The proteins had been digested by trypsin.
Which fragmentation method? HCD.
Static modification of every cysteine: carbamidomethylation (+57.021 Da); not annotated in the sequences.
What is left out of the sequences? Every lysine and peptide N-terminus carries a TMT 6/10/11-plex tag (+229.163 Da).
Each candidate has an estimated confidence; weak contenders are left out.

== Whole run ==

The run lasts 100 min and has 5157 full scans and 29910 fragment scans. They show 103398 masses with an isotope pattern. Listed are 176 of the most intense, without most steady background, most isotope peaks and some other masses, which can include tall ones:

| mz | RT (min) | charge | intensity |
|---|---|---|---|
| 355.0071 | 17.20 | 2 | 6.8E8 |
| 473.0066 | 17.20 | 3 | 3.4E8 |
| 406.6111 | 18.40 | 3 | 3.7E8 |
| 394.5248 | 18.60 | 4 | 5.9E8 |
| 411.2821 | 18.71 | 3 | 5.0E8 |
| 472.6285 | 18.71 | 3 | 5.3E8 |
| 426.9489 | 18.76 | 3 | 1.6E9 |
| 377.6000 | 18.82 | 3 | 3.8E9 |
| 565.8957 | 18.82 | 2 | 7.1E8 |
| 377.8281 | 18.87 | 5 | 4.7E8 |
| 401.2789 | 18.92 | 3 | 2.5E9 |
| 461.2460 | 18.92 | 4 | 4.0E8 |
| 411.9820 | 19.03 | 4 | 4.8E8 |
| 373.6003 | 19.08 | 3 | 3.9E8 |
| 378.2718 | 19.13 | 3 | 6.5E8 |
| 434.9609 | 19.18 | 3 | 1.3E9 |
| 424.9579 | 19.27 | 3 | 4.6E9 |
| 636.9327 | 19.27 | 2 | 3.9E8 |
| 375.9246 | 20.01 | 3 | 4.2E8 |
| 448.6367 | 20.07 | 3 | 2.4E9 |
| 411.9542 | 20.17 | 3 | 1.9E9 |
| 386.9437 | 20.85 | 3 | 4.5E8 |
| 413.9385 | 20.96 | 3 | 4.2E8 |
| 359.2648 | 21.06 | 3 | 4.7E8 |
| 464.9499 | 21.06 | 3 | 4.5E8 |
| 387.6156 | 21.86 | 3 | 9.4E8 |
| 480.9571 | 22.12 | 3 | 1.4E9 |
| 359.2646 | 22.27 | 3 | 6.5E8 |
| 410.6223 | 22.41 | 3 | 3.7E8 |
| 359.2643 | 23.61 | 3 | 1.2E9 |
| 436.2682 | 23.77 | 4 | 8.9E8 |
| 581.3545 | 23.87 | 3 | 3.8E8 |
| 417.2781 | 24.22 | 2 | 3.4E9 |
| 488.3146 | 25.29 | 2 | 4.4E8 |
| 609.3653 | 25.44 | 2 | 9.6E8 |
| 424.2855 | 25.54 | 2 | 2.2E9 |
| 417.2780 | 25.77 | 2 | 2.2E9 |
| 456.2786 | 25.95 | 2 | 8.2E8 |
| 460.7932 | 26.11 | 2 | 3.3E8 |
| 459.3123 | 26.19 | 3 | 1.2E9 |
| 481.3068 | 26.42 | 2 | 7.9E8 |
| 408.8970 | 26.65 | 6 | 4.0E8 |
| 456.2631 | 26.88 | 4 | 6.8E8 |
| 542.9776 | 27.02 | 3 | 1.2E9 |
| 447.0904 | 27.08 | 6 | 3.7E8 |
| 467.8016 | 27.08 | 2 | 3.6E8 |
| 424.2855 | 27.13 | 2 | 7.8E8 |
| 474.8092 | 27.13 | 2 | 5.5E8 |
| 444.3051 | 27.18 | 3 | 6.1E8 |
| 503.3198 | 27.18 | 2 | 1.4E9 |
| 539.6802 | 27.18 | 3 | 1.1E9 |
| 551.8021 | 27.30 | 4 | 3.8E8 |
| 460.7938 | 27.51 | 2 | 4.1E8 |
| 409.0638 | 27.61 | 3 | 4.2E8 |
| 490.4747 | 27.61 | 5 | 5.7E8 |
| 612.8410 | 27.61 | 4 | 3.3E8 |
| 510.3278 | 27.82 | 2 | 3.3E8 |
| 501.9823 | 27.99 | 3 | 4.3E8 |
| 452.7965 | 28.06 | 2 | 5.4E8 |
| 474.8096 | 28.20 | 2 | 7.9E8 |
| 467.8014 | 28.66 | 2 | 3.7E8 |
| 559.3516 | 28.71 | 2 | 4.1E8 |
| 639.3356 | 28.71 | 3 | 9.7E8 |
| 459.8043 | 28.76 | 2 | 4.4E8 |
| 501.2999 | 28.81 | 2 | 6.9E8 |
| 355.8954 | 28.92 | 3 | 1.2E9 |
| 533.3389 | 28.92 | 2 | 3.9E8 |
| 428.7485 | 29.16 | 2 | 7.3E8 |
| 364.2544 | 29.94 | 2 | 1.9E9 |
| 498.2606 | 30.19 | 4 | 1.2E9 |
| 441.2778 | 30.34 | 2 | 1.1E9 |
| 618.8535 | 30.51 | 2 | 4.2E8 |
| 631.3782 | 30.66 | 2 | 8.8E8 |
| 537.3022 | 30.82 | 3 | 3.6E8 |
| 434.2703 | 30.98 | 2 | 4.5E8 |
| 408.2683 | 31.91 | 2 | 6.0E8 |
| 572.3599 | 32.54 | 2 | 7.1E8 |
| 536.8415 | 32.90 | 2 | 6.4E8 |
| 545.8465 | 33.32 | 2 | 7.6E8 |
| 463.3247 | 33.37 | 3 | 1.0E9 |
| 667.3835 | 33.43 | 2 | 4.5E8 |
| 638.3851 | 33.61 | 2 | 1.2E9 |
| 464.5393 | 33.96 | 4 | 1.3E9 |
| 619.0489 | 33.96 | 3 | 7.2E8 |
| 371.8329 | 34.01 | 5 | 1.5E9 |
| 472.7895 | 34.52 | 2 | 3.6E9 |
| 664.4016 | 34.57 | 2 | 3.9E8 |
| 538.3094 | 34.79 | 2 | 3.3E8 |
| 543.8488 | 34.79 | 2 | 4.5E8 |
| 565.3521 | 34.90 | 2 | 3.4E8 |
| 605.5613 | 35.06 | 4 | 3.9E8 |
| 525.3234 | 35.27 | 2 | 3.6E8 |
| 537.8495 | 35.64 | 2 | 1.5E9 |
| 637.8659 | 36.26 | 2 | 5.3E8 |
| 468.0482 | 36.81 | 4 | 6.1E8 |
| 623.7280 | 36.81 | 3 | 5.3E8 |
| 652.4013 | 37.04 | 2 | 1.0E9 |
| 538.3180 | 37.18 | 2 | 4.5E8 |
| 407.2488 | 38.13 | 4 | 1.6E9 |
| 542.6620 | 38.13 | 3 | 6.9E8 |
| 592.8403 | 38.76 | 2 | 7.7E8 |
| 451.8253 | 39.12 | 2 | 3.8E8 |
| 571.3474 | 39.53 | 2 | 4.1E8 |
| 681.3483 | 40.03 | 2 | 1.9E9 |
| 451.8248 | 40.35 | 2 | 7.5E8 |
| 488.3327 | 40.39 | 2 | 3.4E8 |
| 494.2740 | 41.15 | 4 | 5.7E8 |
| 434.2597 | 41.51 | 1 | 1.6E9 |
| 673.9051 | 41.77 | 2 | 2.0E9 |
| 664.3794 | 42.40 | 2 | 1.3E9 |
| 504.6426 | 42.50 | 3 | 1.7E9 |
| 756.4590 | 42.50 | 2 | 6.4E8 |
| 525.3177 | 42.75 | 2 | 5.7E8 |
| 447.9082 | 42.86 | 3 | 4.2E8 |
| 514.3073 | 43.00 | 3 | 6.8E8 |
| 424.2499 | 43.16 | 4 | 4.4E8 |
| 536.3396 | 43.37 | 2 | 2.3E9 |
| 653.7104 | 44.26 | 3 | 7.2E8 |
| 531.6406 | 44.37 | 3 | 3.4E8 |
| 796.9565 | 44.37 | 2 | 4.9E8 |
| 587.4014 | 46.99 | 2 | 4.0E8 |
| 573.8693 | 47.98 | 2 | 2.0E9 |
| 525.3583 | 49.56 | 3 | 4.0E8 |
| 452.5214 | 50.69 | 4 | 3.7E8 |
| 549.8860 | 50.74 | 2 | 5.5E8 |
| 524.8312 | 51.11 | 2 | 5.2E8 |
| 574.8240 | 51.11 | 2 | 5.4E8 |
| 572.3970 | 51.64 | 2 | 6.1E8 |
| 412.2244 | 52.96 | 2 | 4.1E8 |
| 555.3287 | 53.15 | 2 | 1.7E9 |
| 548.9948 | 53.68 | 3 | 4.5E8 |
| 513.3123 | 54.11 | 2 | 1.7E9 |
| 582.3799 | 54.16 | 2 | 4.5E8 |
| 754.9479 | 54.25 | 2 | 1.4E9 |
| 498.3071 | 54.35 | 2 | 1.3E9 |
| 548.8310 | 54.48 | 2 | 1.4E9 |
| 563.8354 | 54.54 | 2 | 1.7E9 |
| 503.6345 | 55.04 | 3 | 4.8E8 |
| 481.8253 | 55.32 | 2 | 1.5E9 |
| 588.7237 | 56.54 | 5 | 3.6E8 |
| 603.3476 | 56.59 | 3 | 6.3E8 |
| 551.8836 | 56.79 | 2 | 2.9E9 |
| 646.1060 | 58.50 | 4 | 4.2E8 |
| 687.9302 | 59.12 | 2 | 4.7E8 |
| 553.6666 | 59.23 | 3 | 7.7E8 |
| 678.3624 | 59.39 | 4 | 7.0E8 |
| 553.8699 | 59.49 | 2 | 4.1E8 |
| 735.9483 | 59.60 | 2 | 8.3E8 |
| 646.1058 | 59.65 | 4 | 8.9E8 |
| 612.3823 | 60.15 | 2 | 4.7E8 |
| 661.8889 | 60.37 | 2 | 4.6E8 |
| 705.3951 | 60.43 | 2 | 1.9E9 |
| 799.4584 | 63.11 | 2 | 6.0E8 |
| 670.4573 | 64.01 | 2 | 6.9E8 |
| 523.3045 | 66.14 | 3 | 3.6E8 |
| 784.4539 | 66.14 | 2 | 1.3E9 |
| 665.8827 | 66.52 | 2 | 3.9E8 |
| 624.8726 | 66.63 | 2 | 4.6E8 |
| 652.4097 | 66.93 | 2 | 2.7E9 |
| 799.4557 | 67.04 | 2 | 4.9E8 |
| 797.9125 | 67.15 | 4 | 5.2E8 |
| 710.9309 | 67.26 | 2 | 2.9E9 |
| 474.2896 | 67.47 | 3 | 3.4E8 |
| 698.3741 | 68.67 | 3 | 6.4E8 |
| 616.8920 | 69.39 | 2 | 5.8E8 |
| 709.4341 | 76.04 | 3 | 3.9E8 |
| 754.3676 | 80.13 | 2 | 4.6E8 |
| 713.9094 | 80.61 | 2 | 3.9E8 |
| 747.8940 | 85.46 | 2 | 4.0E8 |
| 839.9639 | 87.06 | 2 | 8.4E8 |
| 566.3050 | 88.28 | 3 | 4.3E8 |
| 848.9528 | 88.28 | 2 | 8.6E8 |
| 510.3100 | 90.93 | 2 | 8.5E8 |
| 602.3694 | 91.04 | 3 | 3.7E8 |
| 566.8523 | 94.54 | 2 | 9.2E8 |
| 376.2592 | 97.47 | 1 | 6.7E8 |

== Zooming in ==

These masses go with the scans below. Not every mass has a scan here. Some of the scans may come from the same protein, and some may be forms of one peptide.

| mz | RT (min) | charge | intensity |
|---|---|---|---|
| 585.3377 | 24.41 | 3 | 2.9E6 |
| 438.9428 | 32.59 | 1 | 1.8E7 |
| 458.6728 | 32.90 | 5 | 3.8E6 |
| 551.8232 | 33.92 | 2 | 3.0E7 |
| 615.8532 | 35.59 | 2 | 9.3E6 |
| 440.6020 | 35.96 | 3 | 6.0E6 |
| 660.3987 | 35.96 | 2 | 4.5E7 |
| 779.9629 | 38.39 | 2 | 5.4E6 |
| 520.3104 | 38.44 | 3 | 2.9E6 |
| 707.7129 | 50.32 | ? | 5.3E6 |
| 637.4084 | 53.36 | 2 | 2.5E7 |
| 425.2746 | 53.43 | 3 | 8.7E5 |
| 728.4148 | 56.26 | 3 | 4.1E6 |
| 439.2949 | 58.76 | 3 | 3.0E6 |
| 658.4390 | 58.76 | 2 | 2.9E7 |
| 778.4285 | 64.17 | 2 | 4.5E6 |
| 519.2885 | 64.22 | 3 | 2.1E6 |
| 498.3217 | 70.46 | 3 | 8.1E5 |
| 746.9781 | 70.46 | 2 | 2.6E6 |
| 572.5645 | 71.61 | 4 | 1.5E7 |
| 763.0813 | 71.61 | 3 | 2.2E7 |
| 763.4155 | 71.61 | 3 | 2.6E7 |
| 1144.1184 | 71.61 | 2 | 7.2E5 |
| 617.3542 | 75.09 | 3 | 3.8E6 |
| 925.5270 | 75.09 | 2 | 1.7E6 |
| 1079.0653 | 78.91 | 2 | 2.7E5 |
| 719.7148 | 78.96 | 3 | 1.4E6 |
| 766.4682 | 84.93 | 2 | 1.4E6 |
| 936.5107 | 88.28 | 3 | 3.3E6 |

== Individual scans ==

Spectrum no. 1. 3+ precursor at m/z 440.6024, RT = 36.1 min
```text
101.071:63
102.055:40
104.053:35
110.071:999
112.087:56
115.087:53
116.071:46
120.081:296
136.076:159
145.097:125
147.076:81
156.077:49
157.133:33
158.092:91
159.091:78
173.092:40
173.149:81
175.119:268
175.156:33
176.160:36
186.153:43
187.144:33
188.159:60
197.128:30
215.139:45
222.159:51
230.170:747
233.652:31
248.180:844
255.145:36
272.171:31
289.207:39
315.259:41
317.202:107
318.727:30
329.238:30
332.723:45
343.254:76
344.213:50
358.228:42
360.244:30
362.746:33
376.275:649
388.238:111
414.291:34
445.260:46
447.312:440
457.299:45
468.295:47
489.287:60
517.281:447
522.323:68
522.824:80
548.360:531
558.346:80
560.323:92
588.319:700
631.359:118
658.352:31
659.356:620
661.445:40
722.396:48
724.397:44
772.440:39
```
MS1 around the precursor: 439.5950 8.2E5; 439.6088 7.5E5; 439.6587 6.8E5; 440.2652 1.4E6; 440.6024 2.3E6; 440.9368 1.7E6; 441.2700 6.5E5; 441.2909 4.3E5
Fragment matches:
102.055 → imm(E)
145.097 → int. TA-CO
173.092 → int. TA
187.144 → int. IT-CO
197.128 → int. IT-H2O
215.139 → int. IT
230.170 → intact tag
289.207 → a1
317.202 → b1
358.228 → y5-NH3++
360.244 → a2
376.275 → y1
388.238 → b2
447.312 → y2
489.287 → a3
517.281 → b3
548.360 → y3
560.323 → a4
588.319 → b4
631.359 → a5
659.356 → b5
661.445 → y4
772.440 → b6
Sequence: SAEAAITAK
Estimated probability: 99%

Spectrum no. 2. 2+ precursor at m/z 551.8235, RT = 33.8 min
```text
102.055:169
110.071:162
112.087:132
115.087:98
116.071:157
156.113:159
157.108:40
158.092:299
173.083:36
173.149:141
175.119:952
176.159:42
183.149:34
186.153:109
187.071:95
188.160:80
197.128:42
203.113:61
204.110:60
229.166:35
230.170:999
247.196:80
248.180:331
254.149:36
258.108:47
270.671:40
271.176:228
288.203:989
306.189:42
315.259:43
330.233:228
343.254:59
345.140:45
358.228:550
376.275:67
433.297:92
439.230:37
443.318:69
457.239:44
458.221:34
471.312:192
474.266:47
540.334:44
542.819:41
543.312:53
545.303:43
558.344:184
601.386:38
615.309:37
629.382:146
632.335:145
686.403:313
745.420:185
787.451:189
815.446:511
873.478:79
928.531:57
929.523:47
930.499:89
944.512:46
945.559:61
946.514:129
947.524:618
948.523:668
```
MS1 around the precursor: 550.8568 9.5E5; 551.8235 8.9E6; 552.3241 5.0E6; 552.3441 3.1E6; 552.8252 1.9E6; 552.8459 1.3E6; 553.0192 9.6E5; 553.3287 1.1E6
Fragment matches:
102.055 → imm(E)
112.087 → imm(R-NH3)
157.108 → y1-H2O
158.092 → y1-NH3
175.119 → y1
187.071 → int. GE
230.170 → intact tag
258.108 → int. AGE
271.176 → y2-NH3
288.203 → y2
330.233 → a1
345.140 → int. SAGE
358.228 → b1
443.318 → a2
457.239 → y4-NH3
471.312 → b2
474.266 → y4
540.334 → b3-H2O
542.819 → precursor-H2O++
543.312 → precursor-NH3++
545.303 → y5
558.344 → b3
601.386 → a4
615.309 → y6-NH3
629.382 → b4
632.335 → y6
686.403 → b5
745.420 → y7
787.451 → a6
815.446 → b6
928.531 → b7
Sequence: QISAGELR
Estimated probability: 99%

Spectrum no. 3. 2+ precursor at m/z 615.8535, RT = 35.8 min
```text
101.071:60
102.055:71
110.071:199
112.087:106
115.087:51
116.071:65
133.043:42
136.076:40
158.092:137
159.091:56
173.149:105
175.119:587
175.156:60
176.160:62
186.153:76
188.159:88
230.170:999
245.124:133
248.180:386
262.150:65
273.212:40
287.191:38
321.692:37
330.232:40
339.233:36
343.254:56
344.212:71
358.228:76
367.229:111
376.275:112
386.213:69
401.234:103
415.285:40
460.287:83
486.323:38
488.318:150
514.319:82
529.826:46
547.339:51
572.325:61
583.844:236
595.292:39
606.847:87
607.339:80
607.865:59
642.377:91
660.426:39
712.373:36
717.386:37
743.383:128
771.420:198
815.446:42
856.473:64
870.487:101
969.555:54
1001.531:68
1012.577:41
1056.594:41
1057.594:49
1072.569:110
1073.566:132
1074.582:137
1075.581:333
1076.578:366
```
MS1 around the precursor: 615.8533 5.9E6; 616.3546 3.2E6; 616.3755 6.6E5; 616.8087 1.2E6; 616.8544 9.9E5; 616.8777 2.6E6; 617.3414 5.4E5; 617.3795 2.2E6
Fragment matches:
101.071 → imm(Q)
102.055 → imm(E)
112.087 → imm(R-NH3)
158.092 → y1-NH3
175.119 → y1
230.170 → intact tag
245.124 → y2-NH3
262.150 → y2
287.191 → b1
401.234 → b2
460.287 → y4
486.323 → a3
514.319 → b3
606.847 → precursor-H2O++
607.339 → precursor-NH3++
642.377 → b4
717.386 → y6
771.420 → b5
870.487 → b6
969.555 → b7
1056.594 → b8
1057.594 → b8 13C
Sequence: GNIQEVVSR
Estimated probability: 99%

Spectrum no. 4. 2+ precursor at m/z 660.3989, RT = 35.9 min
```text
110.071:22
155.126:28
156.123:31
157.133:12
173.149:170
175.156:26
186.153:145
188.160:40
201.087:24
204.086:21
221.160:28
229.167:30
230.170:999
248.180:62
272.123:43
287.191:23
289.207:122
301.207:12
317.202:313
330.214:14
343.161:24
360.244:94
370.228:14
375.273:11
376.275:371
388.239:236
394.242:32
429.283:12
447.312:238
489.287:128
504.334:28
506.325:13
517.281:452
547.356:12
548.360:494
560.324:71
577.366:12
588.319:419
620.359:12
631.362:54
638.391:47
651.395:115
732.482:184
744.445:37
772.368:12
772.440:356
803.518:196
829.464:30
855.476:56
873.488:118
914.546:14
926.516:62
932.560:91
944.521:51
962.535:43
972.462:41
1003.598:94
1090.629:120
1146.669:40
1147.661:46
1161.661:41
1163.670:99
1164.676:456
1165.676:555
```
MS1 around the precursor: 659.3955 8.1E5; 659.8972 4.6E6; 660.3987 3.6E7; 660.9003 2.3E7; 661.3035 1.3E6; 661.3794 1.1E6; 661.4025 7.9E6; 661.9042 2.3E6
The same neutral mass as scan 1, in a different charge state and at about the same time. The peaks in common include scan 1's b1, b2, b3, b4, b6, y1, y2 and y3.
Fragment matches:
201.087 → int. AE
230.170 → intact tag
272.123 → int. AEA
289.207 → a1
317.202 → b1
343.161 → int. AEAA
360.244 → a2
370.228 → b2-H2O
376.275 → y1
388.239 → b2
447.312 → y2
489.287 → a3
517.281 → b3
548.360 → y3
560.324 → a4
588.319 → b4
651.395 → precursor-H2O++
732.482 → y5
744.445 → a6
772.440 → b6
803.518 → y6
855.476 → b7-H2O
873.488 → b7
914.546 → y7-H2O
926.516 → b8-H2O
932.560 → y7
944.521 → b8
1003.598 → y8
Sequence: SAEAAITAK
Estimated probability: 99%

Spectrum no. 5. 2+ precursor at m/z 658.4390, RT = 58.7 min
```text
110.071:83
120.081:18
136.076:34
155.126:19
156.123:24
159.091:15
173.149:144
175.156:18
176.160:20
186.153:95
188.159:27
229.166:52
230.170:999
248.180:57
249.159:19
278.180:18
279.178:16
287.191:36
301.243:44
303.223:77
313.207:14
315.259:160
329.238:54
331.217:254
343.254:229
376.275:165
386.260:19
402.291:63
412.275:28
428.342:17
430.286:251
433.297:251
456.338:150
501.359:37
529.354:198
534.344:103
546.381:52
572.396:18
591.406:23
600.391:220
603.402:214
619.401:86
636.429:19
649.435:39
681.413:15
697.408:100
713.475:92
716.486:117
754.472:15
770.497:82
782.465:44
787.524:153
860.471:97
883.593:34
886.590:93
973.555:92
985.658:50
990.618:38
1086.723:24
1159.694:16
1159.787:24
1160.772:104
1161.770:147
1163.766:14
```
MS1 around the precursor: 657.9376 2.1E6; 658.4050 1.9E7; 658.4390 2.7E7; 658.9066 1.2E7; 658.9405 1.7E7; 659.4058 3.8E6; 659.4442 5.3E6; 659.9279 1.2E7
Fragment matches:
230.170 → intact tag
303.223 → a1
331.217 → b1
376.275 → y1
402.291 → a2
412.275 → b2-H2O
430.286 → b2
433.297 → y2
501.359 → a3
529.354 → b3
546.381 → y3
572.396 → a4
600.391 → b4
603.402 → y4
649.435 → precursor-H2O++
713.475 → b5
716.486 → y5
770.497 → b6
787.524 → y6
886.590 → y7
985.658 → y8
Sequence: TVVALGLGK
Estimated probability: 99%

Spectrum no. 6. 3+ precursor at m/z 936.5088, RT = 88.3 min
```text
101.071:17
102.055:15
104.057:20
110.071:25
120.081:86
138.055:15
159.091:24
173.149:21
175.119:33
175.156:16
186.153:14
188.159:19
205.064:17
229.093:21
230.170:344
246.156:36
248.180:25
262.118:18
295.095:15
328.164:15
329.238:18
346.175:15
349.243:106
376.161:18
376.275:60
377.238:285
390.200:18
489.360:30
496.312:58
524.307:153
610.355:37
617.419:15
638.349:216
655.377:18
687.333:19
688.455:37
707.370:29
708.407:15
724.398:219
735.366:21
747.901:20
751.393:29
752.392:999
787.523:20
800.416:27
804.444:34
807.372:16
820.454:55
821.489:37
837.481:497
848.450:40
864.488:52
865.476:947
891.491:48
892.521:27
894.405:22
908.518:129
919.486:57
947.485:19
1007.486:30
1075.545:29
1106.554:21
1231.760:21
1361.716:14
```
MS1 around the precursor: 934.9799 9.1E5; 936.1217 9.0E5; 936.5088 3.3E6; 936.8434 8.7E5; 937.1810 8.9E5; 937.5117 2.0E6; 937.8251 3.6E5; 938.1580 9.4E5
Fragment matches:
101.071 → imm(Q)
102.055 → imm(E)
120.081 → imm(F)
230.170 → intact tag
376.275 → y1
489.360 → y2
617.419 → y3
688.455 → y4
787.523 → y5
807.372 → b5
894.405 → b6
1007.486 → b7
1106.554 → b8
1231.760 → y9
Sequence: EGFEDSLVNNIEPTFVVAQIK
Estimated probability: 90%

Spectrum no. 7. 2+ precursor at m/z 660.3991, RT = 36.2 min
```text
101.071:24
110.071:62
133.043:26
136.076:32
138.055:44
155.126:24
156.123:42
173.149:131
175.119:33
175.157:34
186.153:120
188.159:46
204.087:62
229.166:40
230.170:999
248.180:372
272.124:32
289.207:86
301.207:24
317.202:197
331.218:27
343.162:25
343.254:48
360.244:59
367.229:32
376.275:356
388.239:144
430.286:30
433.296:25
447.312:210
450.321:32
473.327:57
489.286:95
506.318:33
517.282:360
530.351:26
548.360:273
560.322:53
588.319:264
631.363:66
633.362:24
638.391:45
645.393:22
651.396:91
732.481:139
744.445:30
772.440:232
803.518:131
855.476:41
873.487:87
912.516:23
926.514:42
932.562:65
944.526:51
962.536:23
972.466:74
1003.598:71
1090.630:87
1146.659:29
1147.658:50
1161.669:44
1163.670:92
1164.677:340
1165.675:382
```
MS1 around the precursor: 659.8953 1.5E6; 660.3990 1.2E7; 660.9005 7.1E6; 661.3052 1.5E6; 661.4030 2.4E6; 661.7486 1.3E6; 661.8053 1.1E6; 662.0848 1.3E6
The same precursor as scan 4 and at about the same time. Recurring here: that scan's b8, y1, y2, y3, y5, y6, y7 and y8.
Fragment matches:
230.170 → intact tag
272.124 → int. AEA
289.207 → a1
317.202 → b1
343.162 → int. AEAA
360.244 → a2
376.275 → y1
388.239 → b2
430.286 → y2-NH3
447.312 → y2
489.286 → a3
517.282 → b3
530.351 → y3-H2O
548.360 → y3
560.322 → a4
588.319 → b4
651.396 → precursor-H2O++
732.481 → y5
744.445 → a6
772.440 → b6
803.518 → y6
855.476 → b7-H2O
873.487 → b7
926.514 → b8-H2O
932.562 → y7
944.526 → b8
1003.598 → y8
Sequence: SAEAAITAK
Estimated probability: 99%

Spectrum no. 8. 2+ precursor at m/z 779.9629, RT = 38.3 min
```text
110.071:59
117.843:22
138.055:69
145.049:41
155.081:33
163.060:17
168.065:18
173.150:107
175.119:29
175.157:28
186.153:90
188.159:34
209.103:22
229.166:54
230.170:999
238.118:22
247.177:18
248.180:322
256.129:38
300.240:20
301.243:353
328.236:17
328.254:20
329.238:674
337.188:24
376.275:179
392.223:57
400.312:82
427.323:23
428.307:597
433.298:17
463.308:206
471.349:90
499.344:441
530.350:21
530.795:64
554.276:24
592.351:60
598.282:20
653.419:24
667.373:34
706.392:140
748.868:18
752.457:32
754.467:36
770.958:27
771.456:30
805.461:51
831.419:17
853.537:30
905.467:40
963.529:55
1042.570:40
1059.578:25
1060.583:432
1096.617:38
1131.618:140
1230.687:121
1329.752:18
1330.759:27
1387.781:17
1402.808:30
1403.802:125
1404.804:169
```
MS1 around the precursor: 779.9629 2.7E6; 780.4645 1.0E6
Fragment matches:
155.081 → int. PG
230.170 → intact tag
238.118 → int. PGT-H2O
256.129 → int. PGT
301.243 → a1
329.238 → b1
376.275 → y1
400.312 → a2
428.307 → b2
463.308 → y2
471.349 → a3
499.344 → b3
530.795 → y8++
592.351 → y3
598.282 → int. PGTVNE
653.419 → b5
706.392 → y4
754.467 → b6
770.958 → precursor-H2O++
771.456 → precursor-NH3++
805.461 → y5
853.537 → b7
963.529 → y7
1042.570 → y8-H2O
1060.583 → y8
1096.617 → b9
1131.618 → y9
1230.687 → y10
Sequence: VVAPGTVNESK
Estimated probability: 99%

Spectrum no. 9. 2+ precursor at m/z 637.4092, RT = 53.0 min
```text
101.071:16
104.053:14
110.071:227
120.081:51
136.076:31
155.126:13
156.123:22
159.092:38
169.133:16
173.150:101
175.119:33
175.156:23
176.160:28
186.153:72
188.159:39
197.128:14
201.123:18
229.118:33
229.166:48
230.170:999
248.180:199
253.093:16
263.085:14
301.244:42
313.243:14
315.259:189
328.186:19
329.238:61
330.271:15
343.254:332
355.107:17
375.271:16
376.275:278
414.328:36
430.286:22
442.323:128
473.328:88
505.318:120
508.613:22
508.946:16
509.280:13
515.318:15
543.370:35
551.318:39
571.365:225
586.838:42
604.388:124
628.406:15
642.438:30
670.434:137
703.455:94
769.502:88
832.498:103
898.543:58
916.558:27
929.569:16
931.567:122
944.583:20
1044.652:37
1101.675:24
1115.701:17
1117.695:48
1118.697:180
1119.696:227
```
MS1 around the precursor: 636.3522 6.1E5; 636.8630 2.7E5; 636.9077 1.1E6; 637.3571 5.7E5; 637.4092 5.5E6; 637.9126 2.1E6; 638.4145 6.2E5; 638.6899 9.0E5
Fragment matches:
230.170 → intact tag
315.259 → a1
328.186 → int. VEV
343.254 → b1
376.275 → y1
414.328 → a2
442.323 → b2
505.318 → y2
543.370 → a3
571.365 → b3
604.388 → y3
628.406 → precursor-H2O++
642.438 → a4
670.434 → b4
703.455 → y4
769.502 → b5
832.498 → y5
898.543 → b6
931.567 → y6
Sequence: LVEVVEK
Estimated probability: 99%

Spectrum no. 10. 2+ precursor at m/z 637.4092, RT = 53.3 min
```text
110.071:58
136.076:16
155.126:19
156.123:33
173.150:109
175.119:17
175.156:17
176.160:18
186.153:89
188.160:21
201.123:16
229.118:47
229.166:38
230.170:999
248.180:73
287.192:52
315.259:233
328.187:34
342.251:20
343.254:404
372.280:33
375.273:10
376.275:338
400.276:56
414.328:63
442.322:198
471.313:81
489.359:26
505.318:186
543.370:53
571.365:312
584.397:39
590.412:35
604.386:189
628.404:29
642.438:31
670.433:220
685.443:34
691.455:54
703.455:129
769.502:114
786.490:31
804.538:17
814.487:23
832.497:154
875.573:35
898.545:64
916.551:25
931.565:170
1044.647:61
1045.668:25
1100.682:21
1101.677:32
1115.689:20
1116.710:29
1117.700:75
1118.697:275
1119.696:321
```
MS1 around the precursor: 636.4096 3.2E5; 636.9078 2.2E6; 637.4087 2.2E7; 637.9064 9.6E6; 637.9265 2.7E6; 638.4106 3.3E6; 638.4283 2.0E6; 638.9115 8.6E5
The same precursor as scan 9 and at about the same time. The peaks in common include scan 9's b5, b6, y1, y2, y3, y4, y5 and y6.
Fragment matches:
201.123 → int. VE-CO
229.118 → int. VE
230.170 → intact tag
315.259 → a1
328.187 → int. VEV
343.254 → b1
376.275 → y1
414.328 → a2
442.322 → b2
505.318 → y2
543.370 → a3
571.365 → b3
604.386 → y3
628.404 → precursor-H2O++
642.438 → a4
670.433 → b4
685.443 → y4-H2O
703.455 → y4
769.502 → b5
814.487 → y5-H2O
832.497 → y5
898.545 → b6
931.565 → y6
Sequence: LVEVVEK
Estimated probability: 99%
Probable co-eluting peptide: GIAITTIK [z=2] - b2 400.276, b3 471.313, y2 489.359, b4 584.397, y4 691.455, b6 786.490, y5 804.538, y6 875.573

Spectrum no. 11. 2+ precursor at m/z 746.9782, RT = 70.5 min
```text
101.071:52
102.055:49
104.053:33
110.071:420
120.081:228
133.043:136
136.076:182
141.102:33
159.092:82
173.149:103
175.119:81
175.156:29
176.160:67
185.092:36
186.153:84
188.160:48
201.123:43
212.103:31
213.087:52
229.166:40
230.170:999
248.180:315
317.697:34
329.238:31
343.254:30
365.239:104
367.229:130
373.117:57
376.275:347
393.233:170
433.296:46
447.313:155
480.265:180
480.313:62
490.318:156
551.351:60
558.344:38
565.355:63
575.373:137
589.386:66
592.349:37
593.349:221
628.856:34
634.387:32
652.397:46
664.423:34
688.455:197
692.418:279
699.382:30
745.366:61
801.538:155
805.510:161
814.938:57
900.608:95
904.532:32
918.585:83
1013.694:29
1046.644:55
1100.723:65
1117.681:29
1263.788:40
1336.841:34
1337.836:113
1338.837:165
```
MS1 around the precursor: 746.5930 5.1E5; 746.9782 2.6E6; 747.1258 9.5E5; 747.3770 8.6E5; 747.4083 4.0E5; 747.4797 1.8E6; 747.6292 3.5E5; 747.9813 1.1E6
Fragment matches:
101.071 → imm(Q)
136.076 → imm(Y)
230.170 → intact tag
365.239 → a1
376.275 → y1
393.233 → b1
447.313 → y2
480.265 → b2
558.344 → y3-NH3
565.355 → a3
575.373 → y3
593.349 → b3
664.423 → a4
688.455 → y4
692.418 → b4
801.538 → y5
900.608 → y6
918.585 → b6
1013.694 → y7
1046.644 → b7
1100.723 → y8
1117.681 → b8
Sequence: YSLVILQAK
Estimated probability: 99%

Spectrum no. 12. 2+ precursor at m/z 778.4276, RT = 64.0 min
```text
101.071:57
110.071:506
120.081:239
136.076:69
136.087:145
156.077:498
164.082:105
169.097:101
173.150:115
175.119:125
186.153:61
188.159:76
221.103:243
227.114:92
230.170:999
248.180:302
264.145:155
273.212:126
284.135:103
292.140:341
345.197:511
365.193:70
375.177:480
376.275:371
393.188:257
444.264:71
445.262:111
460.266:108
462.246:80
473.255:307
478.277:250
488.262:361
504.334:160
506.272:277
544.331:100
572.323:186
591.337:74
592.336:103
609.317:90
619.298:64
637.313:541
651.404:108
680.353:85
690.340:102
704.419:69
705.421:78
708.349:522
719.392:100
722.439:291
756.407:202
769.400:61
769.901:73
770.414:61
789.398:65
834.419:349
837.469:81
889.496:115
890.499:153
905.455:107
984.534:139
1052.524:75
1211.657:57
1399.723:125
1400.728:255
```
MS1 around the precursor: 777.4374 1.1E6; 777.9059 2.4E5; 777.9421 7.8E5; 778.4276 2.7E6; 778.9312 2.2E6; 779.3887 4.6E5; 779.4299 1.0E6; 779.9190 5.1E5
Fragment matches:
101.071 → imm(Q)
120.081 → imm(F)
230.170 → intact tag
345.197 → b1
376.275 → y1
445.262 → a2
473.255 → b2
504.334 → y2
544.331 → a3
572.323 → b3
651.404 → y3
719.392 → b4
722.439 → y4
834.419 → b5
837.469 → y5
905.455 → b6
984.534 → y6
1052.524 → b7
1211.657 → y8
Sequence: DQVFDAFQK
Estimated probability: 99%

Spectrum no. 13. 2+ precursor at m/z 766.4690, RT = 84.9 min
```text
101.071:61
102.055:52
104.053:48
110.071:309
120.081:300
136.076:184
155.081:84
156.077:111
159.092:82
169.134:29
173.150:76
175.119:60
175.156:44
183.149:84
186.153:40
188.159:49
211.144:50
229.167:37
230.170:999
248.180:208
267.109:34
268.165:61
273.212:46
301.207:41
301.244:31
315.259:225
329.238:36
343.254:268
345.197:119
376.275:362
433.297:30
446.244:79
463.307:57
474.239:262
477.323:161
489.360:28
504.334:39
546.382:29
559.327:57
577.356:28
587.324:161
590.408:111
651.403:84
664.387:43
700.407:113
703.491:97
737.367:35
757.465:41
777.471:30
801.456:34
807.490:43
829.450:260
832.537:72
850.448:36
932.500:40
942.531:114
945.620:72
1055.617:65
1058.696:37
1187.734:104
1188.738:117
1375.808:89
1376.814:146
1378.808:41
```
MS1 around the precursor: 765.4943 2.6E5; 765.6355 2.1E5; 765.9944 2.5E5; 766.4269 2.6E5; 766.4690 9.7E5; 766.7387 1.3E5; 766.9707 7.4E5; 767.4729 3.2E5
Fragment matches:
102.055 → imm(E)
230.170 → intact tag
345.197 → b1
376.275 → y1
446.244 → a2
474.239 → b2
477.323 → y2
559.327 → a3
587.324 → b3
590.408 → y3
700.407 → b4
703.491 → y4
757.465 → precursor-H2O++
801.456 → a5
829.450 → b5
832.537 → y5
942.531 → b6
945.620 → y6
1055.617 → b7
1058.696 → y7
1187.734 → y8
1188.738 → y8 13C
Sequence: DEILEILTK
Estimated probability: 99%

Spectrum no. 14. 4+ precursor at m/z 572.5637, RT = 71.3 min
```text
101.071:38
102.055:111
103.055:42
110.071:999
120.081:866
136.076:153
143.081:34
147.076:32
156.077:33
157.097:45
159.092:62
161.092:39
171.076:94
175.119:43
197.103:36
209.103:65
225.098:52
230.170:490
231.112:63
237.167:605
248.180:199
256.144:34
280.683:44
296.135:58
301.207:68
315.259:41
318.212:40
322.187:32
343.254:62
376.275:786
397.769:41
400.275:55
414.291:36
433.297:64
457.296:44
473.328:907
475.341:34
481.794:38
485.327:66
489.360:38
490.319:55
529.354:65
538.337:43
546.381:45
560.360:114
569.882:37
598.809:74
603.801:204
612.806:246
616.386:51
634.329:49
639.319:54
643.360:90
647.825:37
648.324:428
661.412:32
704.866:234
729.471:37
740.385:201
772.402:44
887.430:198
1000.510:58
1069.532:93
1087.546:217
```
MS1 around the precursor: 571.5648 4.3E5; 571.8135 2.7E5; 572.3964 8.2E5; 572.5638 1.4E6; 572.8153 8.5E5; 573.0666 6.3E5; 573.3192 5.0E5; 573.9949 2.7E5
Fragment matches:
102.055 → imm(E)
110.071 → imm(H)
120.081 → imm(F)
157.097 → int. VG
197.103 → int. SH-CO
209.103 → int. HA
225.098 → int. SH
230.170 → intact tag
237.167 → y2++
280.683 → y3++
296.135 → int. SHA
301.207 → b1
322.187 → int. HAL
376.275 → y1
400.275 → b2
457.296 → b3
473.328 → y2
560.360 → y3
603.801 → b10-H2O++
612.806 → b10++
639.319 → b11-H2O++
643.360 → b5
648.324 → b11++
661.412 → y4
704.866 → b12++
740.385 → b13++
772.402 → b6
887.430 → b7
1000.510 → b8
1069.532 → b9-H2O
1087.546 → b9
Sequence: AVGDAEDLSHALAFTSPK
Estimated probability: 99%

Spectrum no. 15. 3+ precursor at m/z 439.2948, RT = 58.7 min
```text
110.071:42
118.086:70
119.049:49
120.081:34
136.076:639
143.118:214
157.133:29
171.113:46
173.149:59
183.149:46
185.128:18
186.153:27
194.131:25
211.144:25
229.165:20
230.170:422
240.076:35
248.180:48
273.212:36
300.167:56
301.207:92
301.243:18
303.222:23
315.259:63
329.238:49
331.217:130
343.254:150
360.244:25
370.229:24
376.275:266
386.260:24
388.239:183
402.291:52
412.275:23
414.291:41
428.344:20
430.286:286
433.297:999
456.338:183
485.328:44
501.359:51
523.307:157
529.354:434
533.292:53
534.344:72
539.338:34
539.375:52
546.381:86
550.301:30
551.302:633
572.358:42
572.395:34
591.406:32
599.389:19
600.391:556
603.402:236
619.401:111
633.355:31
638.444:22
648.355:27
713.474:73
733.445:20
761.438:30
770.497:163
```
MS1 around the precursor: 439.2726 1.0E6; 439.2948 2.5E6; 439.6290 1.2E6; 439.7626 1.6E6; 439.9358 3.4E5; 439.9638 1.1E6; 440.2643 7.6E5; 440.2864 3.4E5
The same neutral mass as scan 5, in a different charge state and at about the same time. The peaks in common include scan 5's b3, b4, b5, b6, y1, y2, y3 and y4.
Fragment matches:
143.118 → int. VA-CO
157.133 → int. AL-CO
171.113 → int. VA
185.128 → int. AL
230.170 → intact tag
303.222 → a1
331.217 → b1
376.275 → y1
402.291 → a2
412.275 → b2-H2O
430.286 → b2
433.297 → y2
501.359 → a3
529.354 → b3
546.381 → y3
572.395 → a4
600.391 → b4
603.402 → y4
713.474 → b5
770.497 → b6
Sequence: TVVALGLGK
Estimated probability: 99%

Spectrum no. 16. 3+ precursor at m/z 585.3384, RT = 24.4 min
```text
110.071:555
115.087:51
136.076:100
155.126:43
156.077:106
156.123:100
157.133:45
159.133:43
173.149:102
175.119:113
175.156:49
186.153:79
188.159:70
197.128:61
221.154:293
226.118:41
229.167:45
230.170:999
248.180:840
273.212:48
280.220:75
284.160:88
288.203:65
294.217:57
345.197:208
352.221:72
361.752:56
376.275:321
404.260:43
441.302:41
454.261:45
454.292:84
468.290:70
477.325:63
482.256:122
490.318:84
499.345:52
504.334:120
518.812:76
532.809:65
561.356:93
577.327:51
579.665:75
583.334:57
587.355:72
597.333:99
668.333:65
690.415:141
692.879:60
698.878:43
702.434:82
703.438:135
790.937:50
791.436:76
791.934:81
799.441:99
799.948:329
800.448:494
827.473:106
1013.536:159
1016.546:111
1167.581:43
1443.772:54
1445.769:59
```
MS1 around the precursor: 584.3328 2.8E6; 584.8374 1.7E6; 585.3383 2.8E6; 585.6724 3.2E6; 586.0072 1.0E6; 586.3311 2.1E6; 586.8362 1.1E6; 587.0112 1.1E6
Fragment matches:
136.076 → imm(Y)
230.170 → intact tag
294.217 → b1++
376.275 → y1
404.260 → b3++
468.290 → b4++
490.318 → y2
532.809 → b5++
561.356 → y3
579.665 → precursor-NH3+++
597.333 → b6++
1167.581 → y8
Sequence: KYGQEEANK
Estimated probability: 90%

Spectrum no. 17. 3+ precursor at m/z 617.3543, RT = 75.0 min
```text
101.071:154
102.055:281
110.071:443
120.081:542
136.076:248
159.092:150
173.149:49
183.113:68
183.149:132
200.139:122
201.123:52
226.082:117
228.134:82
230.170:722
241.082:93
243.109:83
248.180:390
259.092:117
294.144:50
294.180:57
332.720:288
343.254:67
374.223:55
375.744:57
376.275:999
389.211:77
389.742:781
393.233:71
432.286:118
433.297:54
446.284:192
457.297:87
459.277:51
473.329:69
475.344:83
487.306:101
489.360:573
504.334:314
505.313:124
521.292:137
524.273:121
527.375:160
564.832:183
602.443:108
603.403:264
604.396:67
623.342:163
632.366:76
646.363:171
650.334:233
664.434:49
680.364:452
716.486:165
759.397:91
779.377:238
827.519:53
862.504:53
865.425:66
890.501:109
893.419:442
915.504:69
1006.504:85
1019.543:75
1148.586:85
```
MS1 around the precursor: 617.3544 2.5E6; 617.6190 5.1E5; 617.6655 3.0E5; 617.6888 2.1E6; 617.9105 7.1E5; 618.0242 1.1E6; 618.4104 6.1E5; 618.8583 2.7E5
Fragment matches:
101.071 → imm(Q)
102.055 → imm(E)
120.081 → imm(F)
230.170 → intact tag
374.223 → b2
376.275 → y1
489.360 → y2
521.292 → b3
602.443 → y3
650.334 → b4
716.486 → y4
779.377 → b5
827.519 → y5-NH3
865.425 → a6
893.419 → b6
1006.504 → b7
Sequence: GSFEENIQNIIK
Estimated probability: 99%

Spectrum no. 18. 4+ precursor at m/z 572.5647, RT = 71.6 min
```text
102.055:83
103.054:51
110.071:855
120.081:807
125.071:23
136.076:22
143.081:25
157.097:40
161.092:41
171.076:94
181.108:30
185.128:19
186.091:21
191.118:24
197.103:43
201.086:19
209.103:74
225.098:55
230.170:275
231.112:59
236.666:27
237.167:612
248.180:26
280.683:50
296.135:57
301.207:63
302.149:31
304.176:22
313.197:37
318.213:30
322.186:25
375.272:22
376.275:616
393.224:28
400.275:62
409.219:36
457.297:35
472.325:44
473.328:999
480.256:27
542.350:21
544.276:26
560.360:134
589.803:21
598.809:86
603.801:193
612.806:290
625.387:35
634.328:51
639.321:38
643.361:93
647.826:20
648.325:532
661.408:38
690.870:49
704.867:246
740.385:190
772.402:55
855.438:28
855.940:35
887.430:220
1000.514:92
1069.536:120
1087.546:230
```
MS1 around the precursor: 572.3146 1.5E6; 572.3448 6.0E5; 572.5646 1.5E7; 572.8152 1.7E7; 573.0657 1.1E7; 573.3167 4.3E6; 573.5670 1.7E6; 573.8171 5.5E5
Same precursor as scan 14 and at about the same time. Shared peaks include scan 14's b12++, b13++, y1, y2, y2++, y3, y3++ and y4.
Fragment matches:
102.055 → imm(E)
110.071 → imm(H)
120.081 → imm(F)
157.097 → int. VG
181.108 → int. HA-CO
185.128 → int. AL
197.103 → int. SH-CO
201.086 → int. AE
209.103 → int. HA
225.098 → int. SH
230.170 → intact tag
237.167 → y2++
280.683 → y3++
296.135 → int. SHA
301.207 → b1
322.186 → int. HAL
376.275 → y1
393.224 → int. HALA
400.275 → b2
409.219 → int. LSHA
457.297 → b3
473.328 → y2
542.350 → y3-H2O
560.360 → y3
603.801 → b10-H2O++
612.806 → b10++
639.321 → b11-H2O++
643.361 → b5
648.325 → b11++
661.408 → y4
704.867 → b12++
740.385 → b13++
772.402 → b6
855.438 → b15-H2O++
855.940 → b15-H2O++ 13C
887.430 → b7
1000.514 → b8
1069.536 → b9-H2O
1087.546 → b9
Sequence: AVGDAEDLSHALAFTSPK
Estimated probability: 99%

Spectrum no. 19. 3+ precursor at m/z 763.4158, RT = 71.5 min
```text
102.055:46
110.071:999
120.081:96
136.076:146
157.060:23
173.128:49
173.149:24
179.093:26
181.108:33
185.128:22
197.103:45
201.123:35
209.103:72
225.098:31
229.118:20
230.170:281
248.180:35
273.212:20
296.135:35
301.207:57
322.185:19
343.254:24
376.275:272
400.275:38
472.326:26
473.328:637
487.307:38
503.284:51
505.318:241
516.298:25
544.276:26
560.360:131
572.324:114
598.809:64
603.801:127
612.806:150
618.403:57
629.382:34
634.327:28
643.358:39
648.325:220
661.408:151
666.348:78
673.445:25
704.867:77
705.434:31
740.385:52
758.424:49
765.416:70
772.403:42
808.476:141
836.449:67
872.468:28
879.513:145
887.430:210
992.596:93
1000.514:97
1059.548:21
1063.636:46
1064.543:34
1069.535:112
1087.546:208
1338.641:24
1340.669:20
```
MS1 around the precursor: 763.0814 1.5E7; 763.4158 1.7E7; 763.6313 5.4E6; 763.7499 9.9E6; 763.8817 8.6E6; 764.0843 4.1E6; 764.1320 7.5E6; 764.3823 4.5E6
Fragment matches:
102.055 → imm(E)
110.071 → imm(H)
120.081 → imm(F)
173.128 → int. LS-CO
181.108 → int. HA-CO
185.128 → int. AL
197.103 → int. SH-CO
201.123 → int. LS
209.103 → int. HA
225.098 → int. SH
229.118 → int. DL
230.170 → intact tag
273.212 → a1
296.135 → int. SHA
301.207 → b1
322.185 → int. HAL
376.275 → y1
400.275 → b2
473.328 → y2
560.360 → y3
572.324 → b4
603.801 → b10-H2O++
612.806 → b10++
643.358 → b5
648.325 → b11++
661.408 → y4
704.867 → b12++
740.385 → b13++
758.424 → y12++
772.403 → b6
808.476 → y5
879.513 → y6
887.430 → b7
992.596 → y7
1000.514 → b8
1059.548 → a9
1063.636 → y8
1069.535 → b9-H2O
1087.546 → b9
Sequence: AVGDAEDLSHALAFTSPK selected as M+1
Estimated probability: 99%

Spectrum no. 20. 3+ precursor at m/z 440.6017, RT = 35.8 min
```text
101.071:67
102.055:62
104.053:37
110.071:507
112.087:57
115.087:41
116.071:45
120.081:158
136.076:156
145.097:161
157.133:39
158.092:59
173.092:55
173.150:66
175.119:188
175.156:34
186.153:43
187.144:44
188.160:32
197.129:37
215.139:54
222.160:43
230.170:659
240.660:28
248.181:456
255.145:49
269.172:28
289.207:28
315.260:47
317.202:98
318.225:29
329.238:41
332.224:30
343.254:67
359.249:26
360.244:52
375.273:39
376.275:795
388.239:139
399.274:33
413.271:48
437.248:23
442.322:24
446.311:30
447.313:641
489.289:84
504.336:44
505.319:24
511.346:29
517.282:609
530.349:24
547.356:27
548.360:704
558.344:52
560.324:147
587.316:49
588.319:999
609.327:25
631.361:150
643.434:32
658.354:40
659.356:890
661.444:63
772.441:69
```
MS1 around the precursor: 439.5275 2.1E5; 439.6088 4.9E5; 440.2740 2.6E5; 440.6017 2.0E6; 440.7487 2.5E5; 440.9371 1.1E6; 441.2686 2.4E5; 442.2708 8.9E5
Same neutral mass as scan 4, in a different charge state and at about the same time. Shared peaks include that scan's b1, b2, b3, b4, b6, y1, y2 and y3.
Fragment matches:
102.055 → imm(E)
145.097 → int. TA-CO
173.092 → int. TA
187.144 → int. IT-CO
197.129 → int. IT-H2O
215.139 → int. IT
230.170 → intact tag
289.207 → a1
317.202 → b1
359.249 → y1-NH3
360.244 → a2
376.275 → y1
388.239 → b2
447.313 → y2
489.289 → a3
517.282 → b3
530.349 → y3-H2O
548.360 → y3
560.324 → a4
588.319 → b4
631.361 → a5
643.434 → y4-H2O
659.356 → b5
661.444 → y4
772.441 → b6
Sequence: SAEAAITAK
Estimated probability: 99%

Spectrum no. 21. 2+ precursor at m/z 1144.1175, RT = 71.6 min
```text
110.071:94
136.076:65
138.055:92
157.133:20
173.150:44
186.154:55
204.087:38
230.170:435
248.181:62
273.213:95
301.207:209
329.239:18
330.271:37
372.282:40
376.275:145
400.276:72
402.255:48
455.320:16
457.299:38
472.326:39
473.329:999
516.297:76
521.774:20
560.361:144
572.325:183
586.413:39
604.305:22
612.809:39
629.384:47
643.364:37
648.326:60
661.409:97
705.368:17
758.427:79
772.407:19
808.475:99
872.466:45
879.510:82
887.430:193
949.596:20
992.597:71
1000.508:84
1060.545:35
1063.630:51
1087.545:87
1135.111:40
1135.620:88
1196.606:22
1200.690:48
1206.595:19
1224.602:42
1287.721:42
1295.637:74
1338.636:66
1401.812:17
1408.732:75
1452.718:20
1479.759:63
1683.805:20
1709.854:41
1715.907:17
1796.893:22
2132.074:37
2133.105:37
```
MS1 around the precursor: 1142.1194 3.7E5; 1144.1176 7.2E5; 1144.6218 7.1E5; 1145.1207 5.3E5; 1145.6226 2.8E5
Same neutral mass as scan 14, in a different charge state and at about the same time. Recurring here: scan 14's b8, b9, b10++, b11++, y1, y2, y3 and y4.
Fragment matches:
110.071 → imm(H)
230.170 → intact tag
273.213 → a1
301.207 → b1
372.282 → a2
376.275 → y1
400.276 → b2
455.320 → y2-H2O
457.299 → b3
473.329 → y2
560.361 → y3
572.325 → b4
612.809 → b10++
643.364 → b5
648.326 → b11++
661.409 → y4
758.427 → y12++
772.407 → b6
808.475 → y5
879.510 → y6
887.430 → b7
992.597 → y7
1000.508 → b8
1063.630 → y8
1087.545 → b9
1135.111 → precursor-H2O++
1135.620 → precursor-NH3++
1196.606 → a10
1200.690 → y9
1206.595 → b10-H2O
1224.602 → b10
1287.721 → y10
1295.637 → b11
1408.732 → b12
1479.759 → b13
1709.854 → b15-H2O
1715.907 → y14
1796.893 → b16-H2O
Sequence: AVGDAEDLSHALAFTSPK
Estimated probability: 99%

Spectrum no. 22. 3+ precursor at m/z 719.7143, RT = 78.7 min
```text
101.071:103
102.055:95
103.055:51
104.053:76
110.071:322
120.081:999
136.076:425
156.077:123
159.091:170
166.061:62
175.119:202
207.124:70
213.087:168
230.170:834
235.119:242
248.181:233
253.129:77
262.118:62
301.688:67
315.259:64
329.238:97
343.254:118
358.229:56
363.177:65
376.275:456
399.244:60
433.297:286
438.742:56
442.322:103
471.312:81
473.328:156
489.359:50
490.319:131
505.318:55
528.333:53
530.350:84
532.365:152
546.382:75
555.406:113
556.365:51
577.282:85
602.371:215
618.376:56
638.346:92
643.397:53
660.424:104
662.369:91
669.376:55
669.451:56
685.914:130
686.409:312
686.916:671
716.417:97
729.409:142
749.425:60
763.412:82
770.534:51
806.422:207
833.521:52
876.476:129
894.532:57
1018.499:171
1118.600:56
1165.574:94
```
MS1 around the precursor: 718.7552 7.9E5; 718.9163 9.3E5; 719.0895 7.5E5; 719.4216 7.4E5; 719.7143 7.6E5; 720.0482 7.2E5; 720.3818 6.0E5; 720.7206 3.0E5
Fragment matches:
101.071 → imm(Q)
102.055 → imm(E)
120.081 → imm(F)
230.170 → intact tag
376.275 → y1
490.319 → y2
528.333 → b3
662.369 → y4
729.409 → b5
763.412 → y5
876.476 → b6
1118.600 → b8
Sequence: GQLSNFLEFETGDNK
Estimated probability: 90%

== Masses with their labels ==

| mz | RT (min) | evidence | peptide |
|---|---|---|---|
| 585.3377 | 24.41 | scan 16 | KYGQEEANK |
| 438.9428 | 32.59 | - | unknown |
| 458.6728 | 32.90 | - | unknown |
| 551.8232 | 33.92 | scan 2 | QISAGELR |
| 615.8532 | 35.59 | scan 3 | GNIQEVVSR |
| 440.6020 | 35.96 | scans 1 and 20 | SAEAAITAK |
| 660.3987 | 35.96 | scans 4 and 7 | SAEAAITAK |
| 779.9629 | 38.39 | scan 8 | VVAPGTVNESK |
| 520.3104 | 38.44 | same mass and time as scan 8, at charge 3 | VVAPGTVNESK |
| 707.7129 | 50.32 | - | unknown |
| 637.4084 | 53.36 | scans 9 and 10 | LVEVVEK |
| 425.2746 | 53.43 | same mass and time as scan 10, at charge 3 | LVEVVEK |
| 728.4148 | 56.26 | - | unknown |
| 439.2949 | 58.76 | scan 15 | TVVALGLGK |
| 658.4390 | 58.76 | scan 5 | TVVALGLGK |
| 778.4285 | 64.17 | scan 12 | DQVFDAFQK |
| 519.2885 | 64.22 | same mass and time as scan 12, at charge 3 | DQVFDAFQK |
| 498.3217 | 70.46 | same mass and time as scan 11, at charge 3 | YSLVILQAK |
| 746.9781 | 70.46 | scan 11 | YSLVILQAK |
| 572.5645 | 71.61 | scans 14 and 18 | AVGDAEDLSHALAFTSPK |
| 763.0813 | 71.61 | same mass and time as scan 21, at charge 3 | AVGDAEDLSHALAFTSPK |
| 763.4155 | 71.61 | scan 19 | AVGDAEDLSHALAFTSPK selected as M+1 |
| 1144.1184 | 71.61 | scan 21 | AVGDAEDLSHALAFTSPK |
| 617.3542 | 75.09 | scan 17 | GSFEENIQNIIK |
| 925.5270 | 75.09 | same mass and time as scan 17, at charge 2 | GSFEENIQNIIK |
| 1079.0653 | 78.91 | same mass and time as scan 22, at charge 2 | GQLSNFLEFETGDNK |
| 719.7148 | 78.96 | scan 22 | GQLSNFLEFETGDNK |
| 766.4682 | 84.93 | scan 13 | DEILEILTK |
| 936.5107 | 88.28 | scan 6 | EGFEDSLVNNIEPTFVVAQIK |